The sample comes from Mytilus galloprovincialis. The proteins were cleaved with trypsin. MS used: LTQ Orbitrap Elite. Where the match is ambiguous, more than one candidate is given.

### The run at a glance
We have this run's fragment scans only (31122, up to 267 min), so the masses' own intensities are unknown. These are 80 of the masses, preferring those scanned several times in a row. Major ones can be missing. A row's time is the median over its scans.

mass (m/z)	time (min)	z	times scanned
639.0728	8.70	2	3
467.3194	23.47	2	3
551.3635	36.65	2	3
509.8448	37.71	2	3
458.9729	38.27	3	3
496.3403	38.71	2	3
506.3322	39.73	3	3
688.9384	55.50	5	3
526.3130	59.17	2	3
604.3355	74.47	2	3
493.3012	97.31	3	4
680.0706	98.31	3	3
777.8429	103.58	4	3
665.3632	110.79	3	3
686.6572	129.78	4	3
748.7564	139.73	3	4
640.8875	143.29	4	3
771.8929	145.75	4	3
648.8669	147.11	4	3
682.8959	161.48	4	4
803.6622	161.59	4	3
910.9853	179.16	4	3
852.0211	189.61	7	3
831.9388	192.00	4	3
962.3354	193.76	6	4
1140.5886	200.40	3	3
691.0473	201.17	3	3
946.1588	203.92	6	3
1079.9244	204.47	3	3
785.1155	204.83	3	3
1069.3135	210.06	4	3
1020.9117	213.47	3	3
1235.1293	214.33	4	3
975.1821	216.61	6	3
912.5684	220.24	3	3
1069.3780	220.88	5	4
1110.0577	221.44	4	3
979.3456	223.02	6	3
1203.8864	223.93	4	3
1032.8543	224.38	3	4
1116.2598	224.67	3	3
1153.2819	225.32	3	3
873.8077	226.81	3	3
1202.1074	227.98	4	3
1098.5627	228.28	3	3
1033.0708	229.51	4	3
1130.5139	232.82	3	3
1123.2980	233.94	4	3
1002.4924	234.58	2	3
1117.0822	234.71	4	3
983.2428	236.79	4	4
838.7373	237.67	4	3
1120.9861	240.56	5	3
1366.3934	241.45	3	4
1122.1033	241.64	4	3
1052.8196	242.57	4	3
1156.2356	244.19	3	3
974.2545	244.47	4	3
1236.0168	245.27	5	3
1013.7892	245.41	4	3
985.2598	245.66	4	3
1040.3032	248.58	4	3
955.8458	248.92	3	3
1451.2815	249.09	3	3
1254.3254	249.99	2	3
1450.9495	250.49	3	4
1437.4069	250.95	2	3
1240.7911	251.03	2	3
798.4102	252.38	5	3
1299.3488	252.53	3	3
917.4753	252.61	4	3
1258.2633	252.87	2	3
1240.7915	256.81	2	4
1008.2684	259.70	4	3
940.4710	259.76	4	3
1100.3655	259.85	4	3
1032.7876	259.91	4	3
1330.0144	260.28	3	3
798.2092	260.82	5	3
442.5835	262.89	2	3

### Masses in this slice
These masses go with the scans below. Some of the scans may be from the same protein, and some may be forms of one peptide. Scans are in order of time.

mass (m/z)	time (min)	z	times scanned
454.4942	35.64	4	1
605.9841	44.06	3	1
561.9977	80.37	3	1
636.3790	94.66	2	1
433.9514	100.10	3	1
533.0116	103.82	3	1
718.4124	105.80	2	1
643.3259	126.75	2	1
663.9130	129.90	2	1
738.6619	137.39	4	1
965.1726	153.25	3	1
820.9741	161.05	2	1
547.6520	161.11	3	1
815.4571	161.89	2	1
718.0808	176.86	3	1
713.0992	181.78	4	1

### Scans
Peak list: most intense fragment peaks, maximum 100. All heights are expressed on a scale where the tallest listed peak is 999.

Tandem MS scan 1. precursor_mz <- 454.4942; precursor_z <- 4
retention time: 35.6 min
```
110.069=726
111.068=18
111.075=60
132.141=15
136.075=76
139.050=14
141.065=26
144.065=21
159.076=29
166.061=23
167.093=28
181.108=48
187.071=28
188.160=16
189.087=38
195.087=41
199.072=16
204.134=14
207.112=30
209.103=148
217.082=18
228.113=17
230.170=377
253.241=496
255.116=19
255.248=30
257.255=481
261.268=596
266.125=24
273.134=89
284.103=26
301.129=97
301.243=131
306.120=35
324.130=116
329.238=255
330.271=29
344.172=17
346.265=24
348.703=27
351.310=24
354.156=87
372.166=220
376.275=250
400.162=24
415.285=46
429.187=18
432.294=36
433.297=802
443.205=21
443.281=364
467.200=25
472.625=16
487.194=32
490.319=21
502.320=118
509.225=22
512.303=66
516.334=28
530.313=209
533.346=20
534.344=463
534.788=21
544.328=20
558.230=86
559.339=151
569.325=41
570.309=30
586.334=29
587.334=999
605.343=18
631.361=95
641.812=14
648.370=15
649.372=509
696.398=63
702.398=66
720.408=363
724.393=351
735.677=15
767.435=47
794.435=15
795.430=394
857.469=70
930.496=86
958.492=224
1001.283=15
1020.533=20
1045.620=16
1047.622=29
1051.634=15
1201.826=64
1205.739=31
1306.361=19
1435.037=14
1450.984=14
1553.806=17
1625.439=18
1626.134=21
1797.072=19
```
Likeliest peptide: (tmt)-VNSGHAYHADTGK(tmt) (confidence 0.99)
What each peak is:
immonium Y	136.075
int. TG-H2O	141.065
int. TG	159.076
int. GH-CO	167.093
int. HA-CO	181.108
int. AD	187.071
int. DT-CO	189.087
int. GH	195.087
int. DT-H2O	199.072
int. HA	209.103
int. DT	217.082
cleaved tag	230.170
int. GHA	266.125
int. YH-CO	273.134
int. YH	301.129
a(1)	301.243
int. HAD	324.130
b(1)	329.238
int. HAY	372.166
y(1)	376.275
a(2)	415.285
int. GHAY	429.187
y(2)	433.297
int. AYHA	443.205
b(2)	443.281
int. YHAD	487.194
a(3)	502.320
int. HAYH	509.225
b(3)-H2O	512.303
y(3)-H2O	516.334
b(3)	530.313
y(3)	534.344
a(4)	559.339
b(4)-H2O	569.325
b(4)-NH3	570.309
b(4)	587.334
y(4)-H2O	631.361
y(4)	649.372
a(5)	696.398
y(5)-H2O	702.398
y(5)	720.408
b(5)	724.393
a(6)	767.435
b(6)	795.430
y(6)	857.469
a(7)	930.496
b(7)	958.492
y(7)	1020.533

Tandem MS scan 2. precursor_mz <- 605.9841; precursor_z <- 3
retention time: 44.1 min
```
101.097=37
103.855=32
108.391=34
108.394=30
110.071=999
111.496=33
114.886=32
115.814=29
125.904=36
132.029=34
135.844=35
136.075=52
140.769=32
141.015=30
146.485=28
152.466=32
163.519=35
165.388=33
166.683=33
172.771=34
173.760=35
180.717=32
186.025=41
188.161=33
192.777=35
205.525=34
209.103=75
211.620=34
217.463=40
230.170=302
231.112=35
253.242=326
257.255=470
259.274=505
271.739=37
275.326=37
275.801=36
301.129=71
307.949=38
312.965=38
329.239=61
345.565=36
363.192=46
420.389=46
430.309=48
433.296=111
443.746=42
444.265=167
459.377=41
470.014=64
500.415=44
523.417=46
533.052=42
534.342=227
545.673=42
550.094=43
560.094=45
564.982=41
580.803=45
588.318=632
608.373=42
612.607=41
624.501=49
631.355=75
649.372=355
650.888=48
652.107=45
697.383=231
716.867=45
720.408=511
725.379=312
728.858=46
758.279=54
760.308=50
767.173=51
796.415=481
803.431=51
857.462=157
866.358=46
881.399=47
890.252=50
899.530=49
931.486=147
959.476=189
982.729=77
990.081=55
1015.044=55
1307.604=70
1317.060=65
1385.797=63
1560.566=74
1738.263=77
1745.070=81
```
Relative to scan 1, the neutral mass is about 0.98 Da heavier. Recurring here: scan 1's b(1), y(2), y(3), y(4), y(5) and y(6). Moved by the same mass: scan 1's b(2) to 444.265, b(4) to 588.318, b(5) to 725.379, b(6) to 796.415, b(7) to 959.476.
Likeliest peptide: (tmt)-VN(deam)SGHAYHADTGK(tmt) (confidence 0.99)
What each peak is:
immonium H	110.071
immonium Y	136.075
int. HA	209.103
cleaved tag	230.170
int. YH	301.129
b(1)	329.239
b(5)++	363.192
y(2)	433.296
b(2)	444.265
y(3)	534.342
b(4)	588.318
y(4)-H2O	631.355
y(4)	649.372
a(5)	697.383
y(5)	720.408
b(5)	725.379
b(6)	796.415
y(6)	857.462
a(7)	931.486
b(7)	959.476

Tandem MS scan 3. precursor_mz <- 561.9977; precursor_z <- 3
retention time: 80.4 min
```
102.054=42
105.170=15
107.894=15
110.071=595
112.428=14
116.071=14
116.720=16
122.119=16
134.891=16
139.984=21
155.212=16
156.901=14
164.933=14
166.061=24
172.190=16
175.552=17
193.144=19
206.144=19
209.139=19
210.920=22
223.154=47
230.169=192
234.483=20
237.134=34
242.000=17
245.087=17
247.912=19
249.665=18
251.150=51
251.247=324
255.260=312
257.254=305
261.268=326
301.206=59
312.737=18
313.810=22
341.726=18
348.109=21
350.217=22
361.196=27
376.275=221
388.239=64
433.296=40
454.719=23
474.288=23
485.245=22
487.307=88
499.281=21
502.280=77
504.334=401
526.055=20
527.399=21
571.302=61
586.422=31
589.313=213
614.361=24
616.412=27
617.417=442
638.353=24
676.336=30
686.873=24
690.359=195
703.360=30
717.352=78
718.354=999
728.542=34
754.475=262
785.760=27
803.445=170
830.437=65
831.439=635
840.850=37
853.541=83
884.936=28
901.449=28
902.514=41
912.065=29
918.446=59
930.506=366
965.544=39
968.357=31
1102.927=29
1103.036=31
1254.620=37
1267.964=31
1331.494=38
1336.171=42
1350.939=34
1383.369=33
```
Likeliest peptide: (tmt)-ASNSEIVHLQK(tmt) (confidence 0.99)
What each peak is:
immonium E	102.054
immonium H	110.071
int. VH-CO	209.139
int. HL-CO	223.154
cleaved tag	230.169
int. VH	237.134
int. HL	251.150
b(1)	301.206
int. IVH	350.217
y(1)	376.275
b(2)	388.239
a(3)	474.288
y(2)-NH3	487.307
b(3)	502.280
y(2)	504.334
b(4)-H2O	571.302
b(4)	589.313
y(3)	617.417
a(5)	690.359
b(5)	718.354
y(4)	754.475
a(6)	803.445
b(6)	831.439
y(5)	853.541
a(7)	902.514
b(7)	930.506

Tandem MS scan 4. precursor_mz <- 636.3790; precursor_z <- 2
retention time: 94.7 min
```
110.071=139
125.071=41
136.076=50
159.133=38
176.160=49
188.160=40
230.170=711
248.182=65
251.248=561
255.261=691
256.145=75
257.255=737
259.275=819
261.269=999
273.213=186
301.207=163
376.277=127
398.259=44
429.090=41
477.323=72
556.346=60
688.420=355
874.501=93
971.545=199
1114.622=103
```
Likeliest peptide: (tmt)-APWPNTK(tmt) (confidence 0.85)
What each peak is:
cleaved tag	230.170
a(1)	273.213
b(1)	301.207
y(1)	376.277
b(2)	398.259
y(2)	477.323
a(3)	556.346
y(4)	688.420
y(5)	874.501
y(6)	971.545

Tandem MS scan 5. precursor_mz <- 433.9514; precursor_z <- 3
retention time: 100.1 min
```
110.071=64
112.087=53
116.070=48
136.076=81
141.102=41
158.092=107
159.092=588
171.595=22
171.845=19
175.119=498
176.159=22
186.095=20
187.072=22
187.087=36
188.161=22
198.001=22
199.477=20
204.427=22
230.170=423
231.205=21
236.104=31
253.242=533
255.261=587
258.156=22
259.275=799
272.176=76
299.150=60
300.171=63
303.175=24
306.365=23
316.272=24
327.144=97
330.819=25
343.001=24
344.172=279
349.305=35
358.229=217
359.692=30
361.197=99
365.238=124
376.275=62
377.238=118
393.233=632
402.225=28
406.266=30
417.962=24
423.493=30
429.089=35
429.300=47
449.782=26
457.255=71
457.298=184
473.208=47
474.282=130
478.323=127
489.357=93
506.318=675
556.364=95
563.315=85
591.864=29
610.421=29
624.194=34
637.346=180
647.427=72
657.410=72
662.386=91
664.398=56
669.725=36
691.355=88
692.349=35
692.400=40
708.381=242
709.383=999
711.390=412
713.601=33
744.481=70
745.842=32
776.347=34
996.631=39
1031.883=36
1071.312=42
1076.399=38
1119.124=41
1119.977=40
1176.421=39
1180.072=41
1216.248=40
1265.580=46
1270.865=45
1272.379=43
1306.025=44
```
Likeliest peptide: (tmt)-QVVPSALK(tmt) (confidence 0.90)
What each peak is:
cleaved tag	230.170
b(1)	358.229
y(1)	376.275
a(2)	429.300
b(2)	457.298
y(2)	489.357
b(3)	556.364
y(4)	647.427
y(5)	744.481

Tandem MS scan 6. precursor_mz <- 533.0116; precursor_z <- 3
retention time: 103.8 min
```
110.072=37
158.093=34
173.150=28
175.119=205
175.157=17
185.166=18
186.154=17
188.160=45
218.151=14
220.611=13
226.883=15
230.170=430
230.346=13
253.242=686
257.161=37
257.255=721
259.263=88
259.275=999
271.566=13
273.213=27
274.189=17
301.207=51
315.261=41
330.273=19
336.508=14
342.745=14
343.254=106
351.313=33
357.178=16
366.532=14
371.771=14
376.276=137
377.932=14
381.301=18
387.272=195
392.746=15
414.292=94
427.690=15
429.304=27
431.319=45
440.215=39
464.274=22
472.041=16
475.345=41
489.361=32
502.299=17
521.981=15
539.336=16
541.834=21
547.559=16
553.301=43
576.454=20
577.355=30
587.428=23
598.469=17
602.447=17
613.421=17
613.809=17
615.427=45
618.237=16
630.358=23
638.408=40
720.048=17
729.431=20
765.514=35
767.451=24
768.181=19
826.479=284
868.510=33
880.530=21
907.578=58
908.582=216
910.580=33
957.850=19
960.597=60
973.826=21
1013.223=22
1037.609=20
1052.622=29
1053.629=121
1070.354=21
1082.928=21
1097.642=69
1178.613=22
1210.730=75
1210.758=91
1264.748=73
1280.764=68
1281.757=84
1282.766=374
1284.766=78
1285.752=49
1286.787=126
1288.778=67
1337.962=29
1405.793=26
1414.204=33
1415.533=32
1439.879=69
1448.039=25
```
Likeliest peptide: (tmt)-LAK(tmt)PVQDLVR (confidence 0.99)
What each peak is:
y(1)-NH3	158.093
y(1)	175.119
cleaved tag	230.170
y(2)-NH3	257.161
y(2)	274.189
a(1)	315.261
b(1)	343.254
y(3)	387.272
b(2)	414.292
y(4)	502.299
y(5)	630.358
y(6)	729.431
y(7)	826.479
b(7)	1210.758

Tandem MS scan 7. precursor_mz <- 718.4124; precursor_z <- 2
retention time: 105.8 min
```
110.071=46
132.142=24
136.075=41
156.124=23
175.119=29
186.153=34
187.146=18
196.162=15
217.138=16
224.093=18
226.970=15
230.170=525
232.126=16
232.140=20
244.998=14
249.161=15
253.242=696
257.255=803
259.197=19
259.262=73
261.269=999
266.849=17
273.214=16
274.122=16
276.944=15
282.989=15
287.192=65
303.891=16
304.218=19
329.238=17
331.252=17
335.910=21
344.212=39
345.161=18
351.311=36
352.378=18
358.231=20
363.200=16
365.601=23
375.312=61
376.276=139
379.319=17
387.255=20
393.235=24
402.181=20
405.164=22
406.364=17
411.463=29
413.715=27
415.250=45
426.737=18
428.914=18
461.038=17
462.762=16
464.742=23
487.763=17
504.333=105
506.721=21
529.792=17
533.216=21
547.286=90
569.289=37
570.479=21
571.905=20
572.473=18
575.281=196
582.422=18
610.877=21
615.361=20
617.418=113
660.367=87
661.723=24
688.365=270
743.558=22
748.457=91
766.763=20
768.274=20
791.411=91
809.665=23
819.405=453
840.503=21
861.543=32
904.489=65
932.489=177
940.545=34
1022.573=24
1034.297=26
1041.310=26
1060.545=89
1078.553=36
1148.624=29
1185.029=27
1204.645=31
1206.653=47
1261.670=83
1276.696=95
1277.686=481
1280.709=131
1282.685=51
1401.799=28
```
Likeliest peptide: (tmt)-GGAC(cam)LMIQK(tmt) (confidence 0.99)
What each peak is:
cleaved tag	230.170
a(1)	259.197
b(1)	287.192
b(2)	344.212
int. AC(cam)L	345.161
y(1)	376.276
a(3)	387.255
int. GAC(cam)L	402.181
int. C(cam)LM	405.164
b(3)	415.250
y(2)	504.333
a(4)	547.286
b(4)	575.281
y(3)	617.418
a(5)	660.367
b(5)	688.365
y(4)	748.457
a(6)	791.411
b(6)	819.405
y(5)	861.543
a(7)	904.489
b(7)	932.489
b(8)	1060.545

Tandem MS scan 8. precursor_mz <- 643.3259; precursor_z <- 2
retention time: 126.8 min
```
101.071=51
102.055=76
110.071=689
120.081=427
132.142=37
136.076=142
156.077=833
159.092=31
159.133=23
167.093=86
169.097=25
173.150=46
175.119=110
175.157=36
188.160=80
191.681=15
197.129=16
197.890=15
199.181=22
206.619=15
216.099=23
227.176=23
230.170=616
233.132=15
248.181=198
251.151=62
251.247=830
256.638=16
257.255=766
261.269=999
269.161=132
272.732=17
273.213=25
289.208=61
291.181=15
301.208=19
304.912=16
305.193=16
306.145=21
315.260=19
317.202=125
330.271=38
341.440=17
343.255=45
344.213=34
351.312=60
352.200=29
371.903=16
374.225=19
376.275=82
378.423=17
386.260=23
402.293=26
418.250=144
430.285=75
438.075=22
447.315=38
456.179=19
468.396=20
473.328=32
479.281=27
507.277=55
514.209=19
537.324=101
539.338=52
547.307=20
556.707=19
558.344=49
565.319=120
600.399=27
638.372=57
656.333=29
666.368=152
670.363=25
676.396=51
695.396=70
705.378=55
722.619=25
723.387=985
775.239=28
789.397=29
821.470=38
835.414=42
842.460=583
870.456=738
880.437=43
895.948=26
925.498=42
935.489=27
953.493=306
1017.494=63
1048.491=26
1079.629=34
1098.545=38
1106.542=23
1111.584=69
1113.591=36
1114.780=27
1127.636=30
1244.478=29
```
Likeliest peptide: (tmt)-STFTGFM(ox)LH (confidence 0.99)
What each peak is:
immonium H	110.071
immonium F	120.081
y(1)	156.077
cleaved tag	230.170
y(2)-H2O	251.151
y(2)	269.161
a(1)	289.208
int. FTG	306.145
b(1)	317.202
y(3)-CH4SO	352.200
b(2)	418.250
a(3)	537.324
b(3)-H2O	547.307
b(3)	565.319
a(4)	638.372
b(4)	666.368
a(5)	695.396
b(5)-H2O	705.378
b(5)	723.387
a(6)	842.460
b(6)	870.456
b(7)-CH4SO	953.493
b(7)	1017.494

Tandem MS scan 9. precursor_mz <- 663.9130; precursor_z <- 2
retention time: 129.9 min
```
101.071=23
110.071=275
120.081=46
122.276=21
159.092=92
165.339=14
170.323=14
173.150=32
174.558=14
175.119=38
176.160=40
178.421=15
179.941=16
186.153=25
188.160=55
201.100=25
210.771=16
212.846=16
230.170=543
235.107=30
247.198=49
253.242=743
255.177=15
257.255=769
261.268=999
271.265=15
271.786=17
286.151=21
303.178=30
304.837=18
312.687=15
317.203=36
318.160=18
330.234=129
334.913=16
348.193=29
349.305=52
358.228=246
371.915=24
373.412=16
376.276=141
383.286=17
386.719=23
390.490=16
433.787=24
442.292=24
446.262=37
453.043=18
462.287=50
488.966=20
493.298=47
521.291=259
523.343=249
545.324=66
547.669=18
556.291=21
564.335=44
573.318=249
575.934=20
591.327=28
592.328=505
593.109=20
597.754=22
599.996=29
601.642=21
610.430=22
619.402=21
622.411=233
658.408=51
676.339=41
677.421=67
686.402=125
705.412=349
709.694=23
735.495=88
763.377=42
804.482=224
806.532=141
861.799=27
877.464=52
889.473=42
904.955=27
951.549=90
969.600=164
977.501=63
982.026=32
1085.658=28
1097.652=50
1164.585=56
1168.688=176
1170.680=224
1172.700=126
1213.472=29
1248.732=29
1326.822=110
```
Likeliest peptide: (tmt)-QYAIVFK(tmt) (confidence 0.99)
What each peak is:
immonium Q	101.071
immonium F	120.081
cleaved tag	230.170
a(1)	330.234
int. YAI	348.193
b(1)	358.228
y(1)	376.276
a(2)	493.298
b(2)	521.291
y(2)	523.343
a(3)	564.335
b(3)	592.328
y(3)	622.411
a(4)	677.421
b(4)	705.412
y(4)	735.495
b(5)	804.482
y(5)	806.532
b(6)	951.549
y(6)	969.600
precursor	1326.822
Probably co-isolated: (tmt)-SQQIHWTLSPFEQR (3+, m/z 662.68): y(1) 175.119, y(2) 303.178, b(3) 573.318, y(5) 676.339, b(4) 686.402, y(6) 763.377, y(8) 977.501

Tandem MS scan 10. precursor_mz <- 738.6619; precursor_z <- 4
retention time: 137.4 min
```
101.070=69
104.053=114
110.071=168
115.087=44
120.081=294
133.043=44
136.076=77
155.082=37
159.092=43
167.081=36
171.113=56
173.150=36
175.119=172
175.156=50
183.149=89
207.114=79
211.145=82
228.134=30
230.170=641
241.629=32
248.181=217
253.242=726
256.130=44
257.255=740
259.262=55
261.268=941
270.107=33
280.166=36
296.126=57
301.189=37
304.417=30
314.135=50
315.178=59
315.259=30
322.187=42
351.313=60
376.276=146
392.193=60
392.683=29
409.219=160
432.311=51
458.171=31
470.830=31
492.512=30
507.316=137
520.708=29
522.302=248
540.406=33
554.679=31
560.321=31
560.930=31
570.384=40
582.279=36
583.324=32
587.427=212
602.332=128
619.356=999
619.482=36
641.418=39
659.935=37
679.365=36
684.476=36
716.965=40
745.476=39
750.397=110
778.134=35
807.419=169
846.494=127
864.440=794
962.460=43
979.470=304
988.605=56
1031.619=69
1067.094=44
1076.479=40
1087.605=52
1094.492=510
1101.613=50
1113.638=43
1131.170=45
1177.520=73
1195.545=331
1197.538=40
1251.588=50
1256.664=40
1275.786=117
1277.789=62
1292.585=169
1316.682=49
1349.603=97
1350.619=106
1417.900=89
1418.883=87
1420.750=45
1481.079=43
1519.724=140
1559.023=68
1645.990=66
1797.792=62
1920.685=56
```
Likeliest peptide: (tmt)-K(tmt)PLK(tmt)YDGIGPTDDGGMPLSFR (confidence 0.99)
What each peak is:
immonium M	104.053
immonium F	120.081
immonium Y	136.076
int. GP	155.082
int. GI	171.113
y(1)	175.119
int. PL-CO	183.149
int. PL	211.145
int. GIG	228.134
cleaved tag	230.170
int. GPT	256.130
int. PTD-H2O	296.126
int. PTD	314.135
y(2)	322.187
y(3)-NH3	392.193
y(3)	409.219
y(4)	522.302
b(1)	587.427
y(5)-NH3	602.332
y(5)	619.356
b(2)	684.476
b(6)++	716.965
b(7)++	745.476
y(6)	750.397
y(7)	807.419
int. PLK(tmt)YD	846.494
y(8)	864.440
y(9)	979.470
y(10)-H2O	1076.479
y(10)	1094.492
b(15)++	1101.613
y(11)-H2O	1177.520
y(11)	1195.545
y(12)	1292.585
y(13)	1349.603
y(15)	1519.724
y(17)	1797.792

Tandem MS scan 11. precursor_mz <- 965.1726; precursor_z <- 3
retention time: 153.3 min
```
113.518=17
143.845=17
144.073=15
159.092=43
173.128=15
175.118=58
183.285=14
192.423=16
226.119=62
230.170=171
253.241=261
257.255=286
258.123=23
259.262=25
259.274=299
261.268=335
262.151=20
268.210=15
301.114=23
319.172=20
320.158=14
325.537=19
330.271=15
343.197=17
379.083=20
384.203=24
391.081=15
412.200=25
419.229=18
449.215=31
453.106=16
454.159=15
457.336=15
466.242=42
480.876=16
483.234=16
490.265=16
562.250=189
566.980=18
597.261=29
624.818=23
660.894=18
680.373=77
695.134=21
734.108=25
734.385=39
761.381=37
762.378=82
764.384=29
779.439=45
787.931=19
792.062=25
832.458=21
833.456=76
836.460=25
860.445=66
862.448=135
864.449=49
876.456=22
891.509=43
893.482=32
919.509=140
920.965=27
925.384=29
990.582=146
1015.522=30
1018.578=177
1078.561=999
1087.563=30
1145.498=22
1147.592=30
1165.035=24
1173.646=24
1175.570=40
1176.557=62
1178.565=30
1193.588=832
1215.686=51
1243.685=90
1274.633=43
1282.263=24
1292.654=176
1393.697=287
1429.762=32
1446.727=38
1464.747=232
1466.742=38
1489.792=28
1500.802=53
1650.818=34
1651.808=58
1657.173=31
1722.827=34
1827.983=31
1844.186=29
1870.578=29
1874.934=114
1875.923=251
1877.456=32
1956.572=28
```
Likeliest peptide: (tmt)-GC(cam)DK(tmt)VPGAWATVN(deam)GQNVTLFGSR (confidence 0.99)
What each peak is:
immonium W	159.092
y(1)	175.118
int. PGA	226.119
cleaved tag	230.170
int. AW	258.123
y(2)	262.151
int. N(deam)GQ	301.114
y(3)	319.172
int. PGAW	412.200
a(2)	419.229
y(4)-NH3	449.215
int. K(tmt)V	457.336
y(4)	466.242
int. PGAWA	483.234
b(3)	562.250
y(6)	680.373
y(7)	779.439
y(8)-NH3	876.456
a(4)	891.509
y(8)	893.482
b(4)	919.509
a(5)	990.582
b(5)	1018.578
y(10)	1078.561
y(11)-H2O	1175.570
y(11)-NH3	1176.557
y(11)	1193.588
a(8)	1215.686
b(8)	1243.685
y(12)-H2O	1274.633
y(12)	1292.654
y(13)	1393.697
b(9)	1429.762
y(14)-H2O	1446.727
y(14)	1464.747
b(10)	1500.802
y(15)	1650.818
y(15) iso1	1651.808
y(18)	1875.923

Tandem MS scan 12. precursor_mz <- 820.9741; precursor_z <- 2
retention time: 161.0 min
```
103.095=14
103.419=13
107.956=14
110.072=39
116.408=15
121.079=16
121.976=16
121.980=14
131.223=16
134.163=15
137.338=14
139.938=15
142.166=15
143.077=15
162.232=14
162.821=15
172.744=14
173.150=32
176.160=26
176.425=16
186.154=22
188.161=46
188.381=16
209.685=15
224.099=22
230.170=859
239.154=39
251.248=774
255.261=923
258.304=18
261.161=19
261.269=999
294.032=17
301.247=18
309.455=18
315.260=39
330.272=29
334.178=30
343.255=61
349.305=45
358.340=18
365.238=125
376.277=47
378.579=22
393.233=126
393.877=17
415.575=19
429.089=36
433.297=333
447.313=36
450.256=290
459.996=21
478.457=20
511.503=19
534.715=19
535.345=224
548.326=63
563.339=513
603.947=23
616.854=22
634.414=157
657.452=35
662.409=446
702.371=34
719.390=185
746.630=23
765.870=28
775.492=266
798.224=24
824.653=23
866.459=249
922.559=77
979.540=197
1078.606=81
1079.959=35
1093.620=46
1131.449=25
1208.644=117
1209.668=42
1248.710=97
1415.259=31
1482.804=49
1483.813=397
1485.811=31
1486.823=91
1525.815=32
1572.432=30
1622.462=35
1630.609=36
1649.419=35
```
Likeliest peptide: (tmt)-YGLVLFGNDGK(tmt) (confidence 0.99)
What each peak is:
cleaved tag	230.170
a(1)	365.238
y(1)	376.277
b(1)	393.233
y(2)	433.297
b(2)	450.256
a(3)	535.345
y(3)	548.326
b(3)	563.339
a(4)	634.414
b(4)	662.409
y(5)-NH3	702.371
y(5)	719.390
b(5)	775.492
y(6)	866.459
b(6)	922.559
y(7)	979.540
y(8)	1078.606
b(8)	1093.620
b(9)	1208.644
y(10)	1248.710

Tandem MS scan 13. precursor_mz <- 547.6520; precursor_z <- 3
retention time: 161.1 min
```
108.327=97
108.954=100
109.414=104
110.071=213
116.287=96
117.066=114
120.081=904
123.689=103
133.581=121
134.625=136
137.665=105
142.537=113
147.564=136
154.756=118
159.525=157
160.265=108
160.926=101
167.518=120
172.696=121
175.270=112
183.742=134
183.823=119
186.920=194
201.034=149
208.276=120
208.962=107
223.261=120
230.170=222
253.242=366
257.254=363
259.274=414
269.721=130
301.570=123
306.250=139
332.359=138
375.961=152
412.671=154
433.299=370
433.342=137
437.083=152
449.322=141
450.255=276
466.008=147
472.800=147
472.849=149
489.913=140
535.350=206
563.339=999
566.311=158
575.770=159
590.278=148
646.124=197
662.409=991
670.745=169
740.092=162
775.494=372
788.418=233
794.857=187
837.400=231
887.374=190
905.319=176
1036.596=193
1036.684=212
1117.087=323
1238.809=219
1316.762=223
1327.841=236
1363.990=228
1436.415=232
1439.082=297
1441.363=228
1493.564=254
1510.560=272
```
The same neutral mass as scan 12, in a different charge state and at about the same time. Shared peaks include that scan's b(2), b(3), b(4), b(5) and y(2).
Likeliest peptide: (tmt)-YGLVLFGNDGK(tmt) (confidence 0.98)
What each peak is:
immonium F	120.081
cleaved tag	230.170
y(2)	433.299
b(2)	450.255
a(3)	535.350
b(3)	563.339
b(4)	662.409
b(5)	775.494

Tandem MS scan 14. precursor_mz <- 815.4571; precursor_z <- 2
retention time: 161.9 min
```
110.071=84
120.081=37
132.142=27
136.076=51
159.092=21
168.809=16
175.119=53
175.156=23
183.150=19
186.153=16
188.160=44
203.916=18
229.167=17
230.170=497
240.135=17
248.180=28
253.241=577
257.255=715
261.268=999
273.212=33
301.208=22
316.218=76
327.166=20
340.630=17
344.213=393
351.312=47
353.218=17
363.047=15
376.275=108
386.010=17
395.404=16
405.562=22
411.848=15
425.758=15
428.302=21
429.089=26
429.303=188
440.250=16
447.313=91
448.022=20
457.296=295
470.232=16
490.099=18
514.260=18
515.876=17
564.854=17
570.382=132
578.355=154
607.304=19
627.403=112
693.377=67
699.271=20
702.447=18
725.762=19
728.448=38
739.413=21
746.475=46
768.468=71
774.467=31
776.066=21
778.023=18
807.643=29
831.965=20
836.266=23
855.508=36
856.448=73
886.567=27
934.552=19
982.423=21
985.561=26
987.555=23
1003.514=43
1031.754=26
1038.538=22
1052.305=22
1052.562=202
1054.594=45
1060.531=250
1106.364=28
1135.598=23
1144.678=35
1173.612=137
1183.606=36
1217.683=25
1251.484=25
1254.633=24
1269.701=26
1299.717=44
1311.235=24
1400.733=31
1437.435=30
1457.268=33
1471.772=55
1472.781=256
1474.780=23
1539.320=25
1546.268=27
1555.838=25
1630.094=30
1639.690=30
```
Likeliest peptide: (tmt)-NIIGFYDMAK(tmt) (confidence 0.99)
What each peak is:
immonium F	120.081
immonium Y	136.076
cleaved tag	230.170
a(1)	316.218
b(1)	344.213
y(1)	376.275
a(2)	429.303
y(2)	447.313
b(2)	457.296
b(3)	570.382
y(3)	578.355
b(4)	627.403
y(4)	693.377
a(5)	746.475
b(5)	774.467
y(5)	856.448
y(6)	1003.514
b(7)	1052.562
y(7)	1060.531
y(8)	1173.612
b(8)	1183.606
b(9)	1254.633

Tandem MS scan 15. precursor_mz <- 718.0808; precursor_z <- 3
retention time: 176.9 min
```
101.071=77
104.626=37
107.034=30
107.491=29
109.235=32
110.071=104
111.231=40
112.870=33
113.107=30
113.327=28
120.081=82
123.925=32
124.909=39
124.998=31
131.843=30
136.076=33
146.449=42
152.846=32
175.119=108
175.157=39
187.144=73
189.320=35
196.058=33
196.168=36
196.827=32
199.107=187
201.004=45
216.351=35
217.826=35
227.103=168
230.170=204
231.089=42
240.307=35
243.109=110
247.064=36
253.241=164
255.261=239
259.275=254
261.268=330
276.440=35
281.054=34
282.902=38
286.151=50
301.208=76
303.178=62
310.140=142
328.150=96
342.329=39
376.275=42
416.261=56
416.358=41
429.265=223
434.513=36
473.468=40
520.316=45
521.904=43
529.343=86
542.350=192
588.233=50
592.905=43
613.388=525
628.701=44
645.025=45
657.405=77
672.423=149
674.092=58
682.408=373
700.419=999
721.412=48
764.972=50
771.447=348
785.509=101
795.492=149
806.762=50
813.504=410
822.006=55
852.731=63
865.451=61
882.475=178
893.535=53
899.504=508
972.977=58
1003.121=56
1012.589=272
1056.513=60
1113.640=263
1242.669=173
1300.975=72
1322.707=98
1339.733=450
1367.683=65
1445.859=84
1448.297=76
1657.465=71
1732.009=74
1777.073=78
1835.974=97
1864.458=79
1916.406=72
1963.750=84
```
Likeliest peptide: (tmt)-AQLASLPETLQNQLLQR (confidence 0.99)
What each peak is:
immonium Q	101.071
y(1)	175.119
int. PE-CO	199.107
int. PE	227.103
cleaved tag	230.170
int. QN	243.109
y(2)-NH3	286.151
b(1)	301.208
y(2)	303.178
int. PET-H2O	310.140
int. PET	328.150
y(3)	416.261
b(2)	429.265
y(4)	529.343
b(3)	542.350
b(4)	613.388
y(5)	657.405
a(5)	672.423
b(5)-H2O	682.408
b(5)	700.419
y(6)	771.447
a(6)	785.509
b(6)-H2O	795.492
b(6)	813.504
y(7)-NH3	882.475
b(7)-NH3	893.535
y(7)	899.504
y(8)	1012.589
y(9)	1113.640
y(10)	1242.669
y(11)-NH3	1322.707
y(11)	1339.733

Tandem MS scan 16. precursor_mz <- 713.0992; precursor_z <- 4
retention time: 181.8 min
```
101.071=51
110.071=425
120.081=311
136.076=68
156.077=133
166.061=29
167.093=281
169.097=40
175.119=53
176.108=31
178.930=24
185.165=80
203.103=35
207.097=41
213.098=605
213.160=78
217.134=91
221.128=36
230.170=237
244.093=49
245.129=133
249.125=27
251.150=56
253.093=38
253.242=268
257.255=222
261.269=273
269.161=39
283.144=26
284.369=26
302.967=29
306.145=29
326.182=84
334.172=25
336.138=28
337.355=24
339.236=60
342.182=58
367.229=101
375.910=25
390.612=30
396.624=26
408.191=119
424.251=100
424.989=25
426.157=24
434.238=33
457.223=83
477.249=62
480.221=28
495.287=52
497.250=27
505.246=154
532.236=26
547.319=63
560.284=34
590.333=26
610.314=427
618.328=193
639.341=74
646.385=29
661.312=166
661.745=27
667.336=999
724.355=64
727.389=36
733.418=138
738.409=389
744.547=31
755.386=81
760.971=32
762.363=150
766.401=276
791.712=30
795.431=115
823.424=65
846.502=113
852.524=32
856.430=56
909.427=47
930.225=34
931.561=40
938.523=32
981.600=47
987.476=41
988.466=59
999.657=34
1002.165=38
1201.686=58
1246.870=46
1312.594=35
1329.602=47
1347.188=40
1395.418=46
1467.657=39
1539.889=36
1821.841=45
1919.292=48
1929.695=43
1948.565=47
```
Likeliest peptide: (tmt)-HGADGVPPFYIHTMSTFTGFMLH(cam) (confidence 0.65); or (tmt)-HGADGVPPFYIHTMSTFTGFM(cam)LH (confidence 0.10)
What each peak is (top candidate):
immonium H	110.071
immonium F	120.081
immonium Y	136.076
y(1)	213.098
int. PF-CO	217.134
int. TF-CO	221.128
cleaved tag	230.170
int. GAD	244.093
int. PF	245.129
int. TF	249.125
int. IH	251.150
int. FTG	306.145
y(2)	326.182
b(5)++	334.172
int. GFM	336.138
a(1)	339.236
int. PPF	342.182
b(1)	367.229
int. PFY	408.191
b(2)	424.251
y(3)	457.223
b(3)	495.287
int. PPFY	505.246
b(4)	610.314
int. PPFYI	618.328
a(5)	639.341
y(5)	661.312
b(5)	667.336
a(6)	738.409
int. PPFYIH	755.386
y(6)	762.363
b(6)	766.401
y(7)	909.427
y(11)	1329.602

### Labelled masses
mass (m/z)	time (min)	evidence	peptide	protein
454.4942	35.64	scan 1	(tmt)-VNSGHAYHADTGK(tmt)	MgC1q6
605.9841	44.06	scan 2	(tmt)-VN(deam)SGHAYHADTGK(tmt)	MgC1q6
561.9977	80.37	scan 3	(tmt)-ASNSEIVHLQK(tmt)	MgC1q6
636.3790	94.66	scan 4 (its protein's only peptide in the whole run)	(tmt)-APWPNTK(tmt)	non-specific serine/threonine protein kinase (A0A8B6GST0) (rests on one peptide)
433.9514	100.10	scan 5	(tmt)-QVVPSALK(tmt)	Large ribosomal subunit protein uL13 (A0A8B6G7J5)
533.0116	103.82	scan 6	(tmt)-LAK(tmt)PVQDLVR	Poly [ADP-ribose] polymerase (A0A8B6H758)
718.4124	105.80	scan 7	(tmt)-GGAC(cam)LMIQK(tmt)	Poly [ADP-ribose] polymerase (A0A8B6H758)
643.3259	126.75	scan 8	(tmt)-STFTGFM(ox)LH	MgC1q6
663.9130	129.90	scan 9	(tmt)-QYAIVFK(tmt)	RHD domain-containing protein (A0A8B6BWC1)
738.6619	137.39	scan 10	(tmt)-K(tmt)PLK(tmt)YDGIGPTDDGGMPLSFR	Propionyl-CoA carboxylase alpha chain, mitochondrial (A0A8B6EHM7)
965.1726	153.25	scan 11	(tmt)-GC(cam)DK(tmt)VPGAWATVN(deam)GQNVTLFGSR	Formyltetrahydrofolate dehydrogenase (A0A8B6EX80)
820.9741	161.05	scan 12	(tmt)-YGLVLFGNDGK(tmt)	Formyltetrahydrofolate dehydrogenase (A0A8B6EX80)
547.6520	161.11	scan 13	(tmt)-YGLVLFGNDGK(tmt)	Formyltetrahydrofolate dehydrogenase (A0A8B6EX80)
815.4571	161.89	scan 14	(tmt)-NIIGFYDMAK(tmt)	H(+)-transporting two-sector ATPase (A0A8B6EUI4)
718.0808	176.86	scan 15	(tmt)-AQLASLPETLQNQLLQR	RHD domain-containing protein (A0A8B6BWC1)
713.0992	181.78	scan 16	(tmt)-HGADGVPPFYIHTMSTFTGFMLH(cam) (uncertain)	MgC1q6, if the peptide is right

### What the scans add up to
- Scans 1, 2, 3 and 8: 3 peptides of Putative C1q domain containing protein MgC1q6 (MgC1q6, F0V443). These scans cover residues 129-141, 190-200 and 223-231 of its 231 residues. Scan 16 may belong here too.
- Scans 6 and 7: 2 peptides of Poly [ADP-ribose] polymerase (MGAL_10B060864, A0A8B6H758). These scans cover residues 448-456 and 642-651 of its 988 residues.
- Scans 9 and 15: 2 peptides of RHD domain-containing protein (MGAL_10B092256A, A0A8B6BWC1). These scans cover residues 363-369 and 505-521 of its 634 residues.
- Scans 11, 12 and 13: 2 peptides of Formyltetrahydrofolate dehydrogenase (MGAL_10B092201A, A0A8B6EX80). These scans cover residues 247-269 and 295-305 of its 845 residues.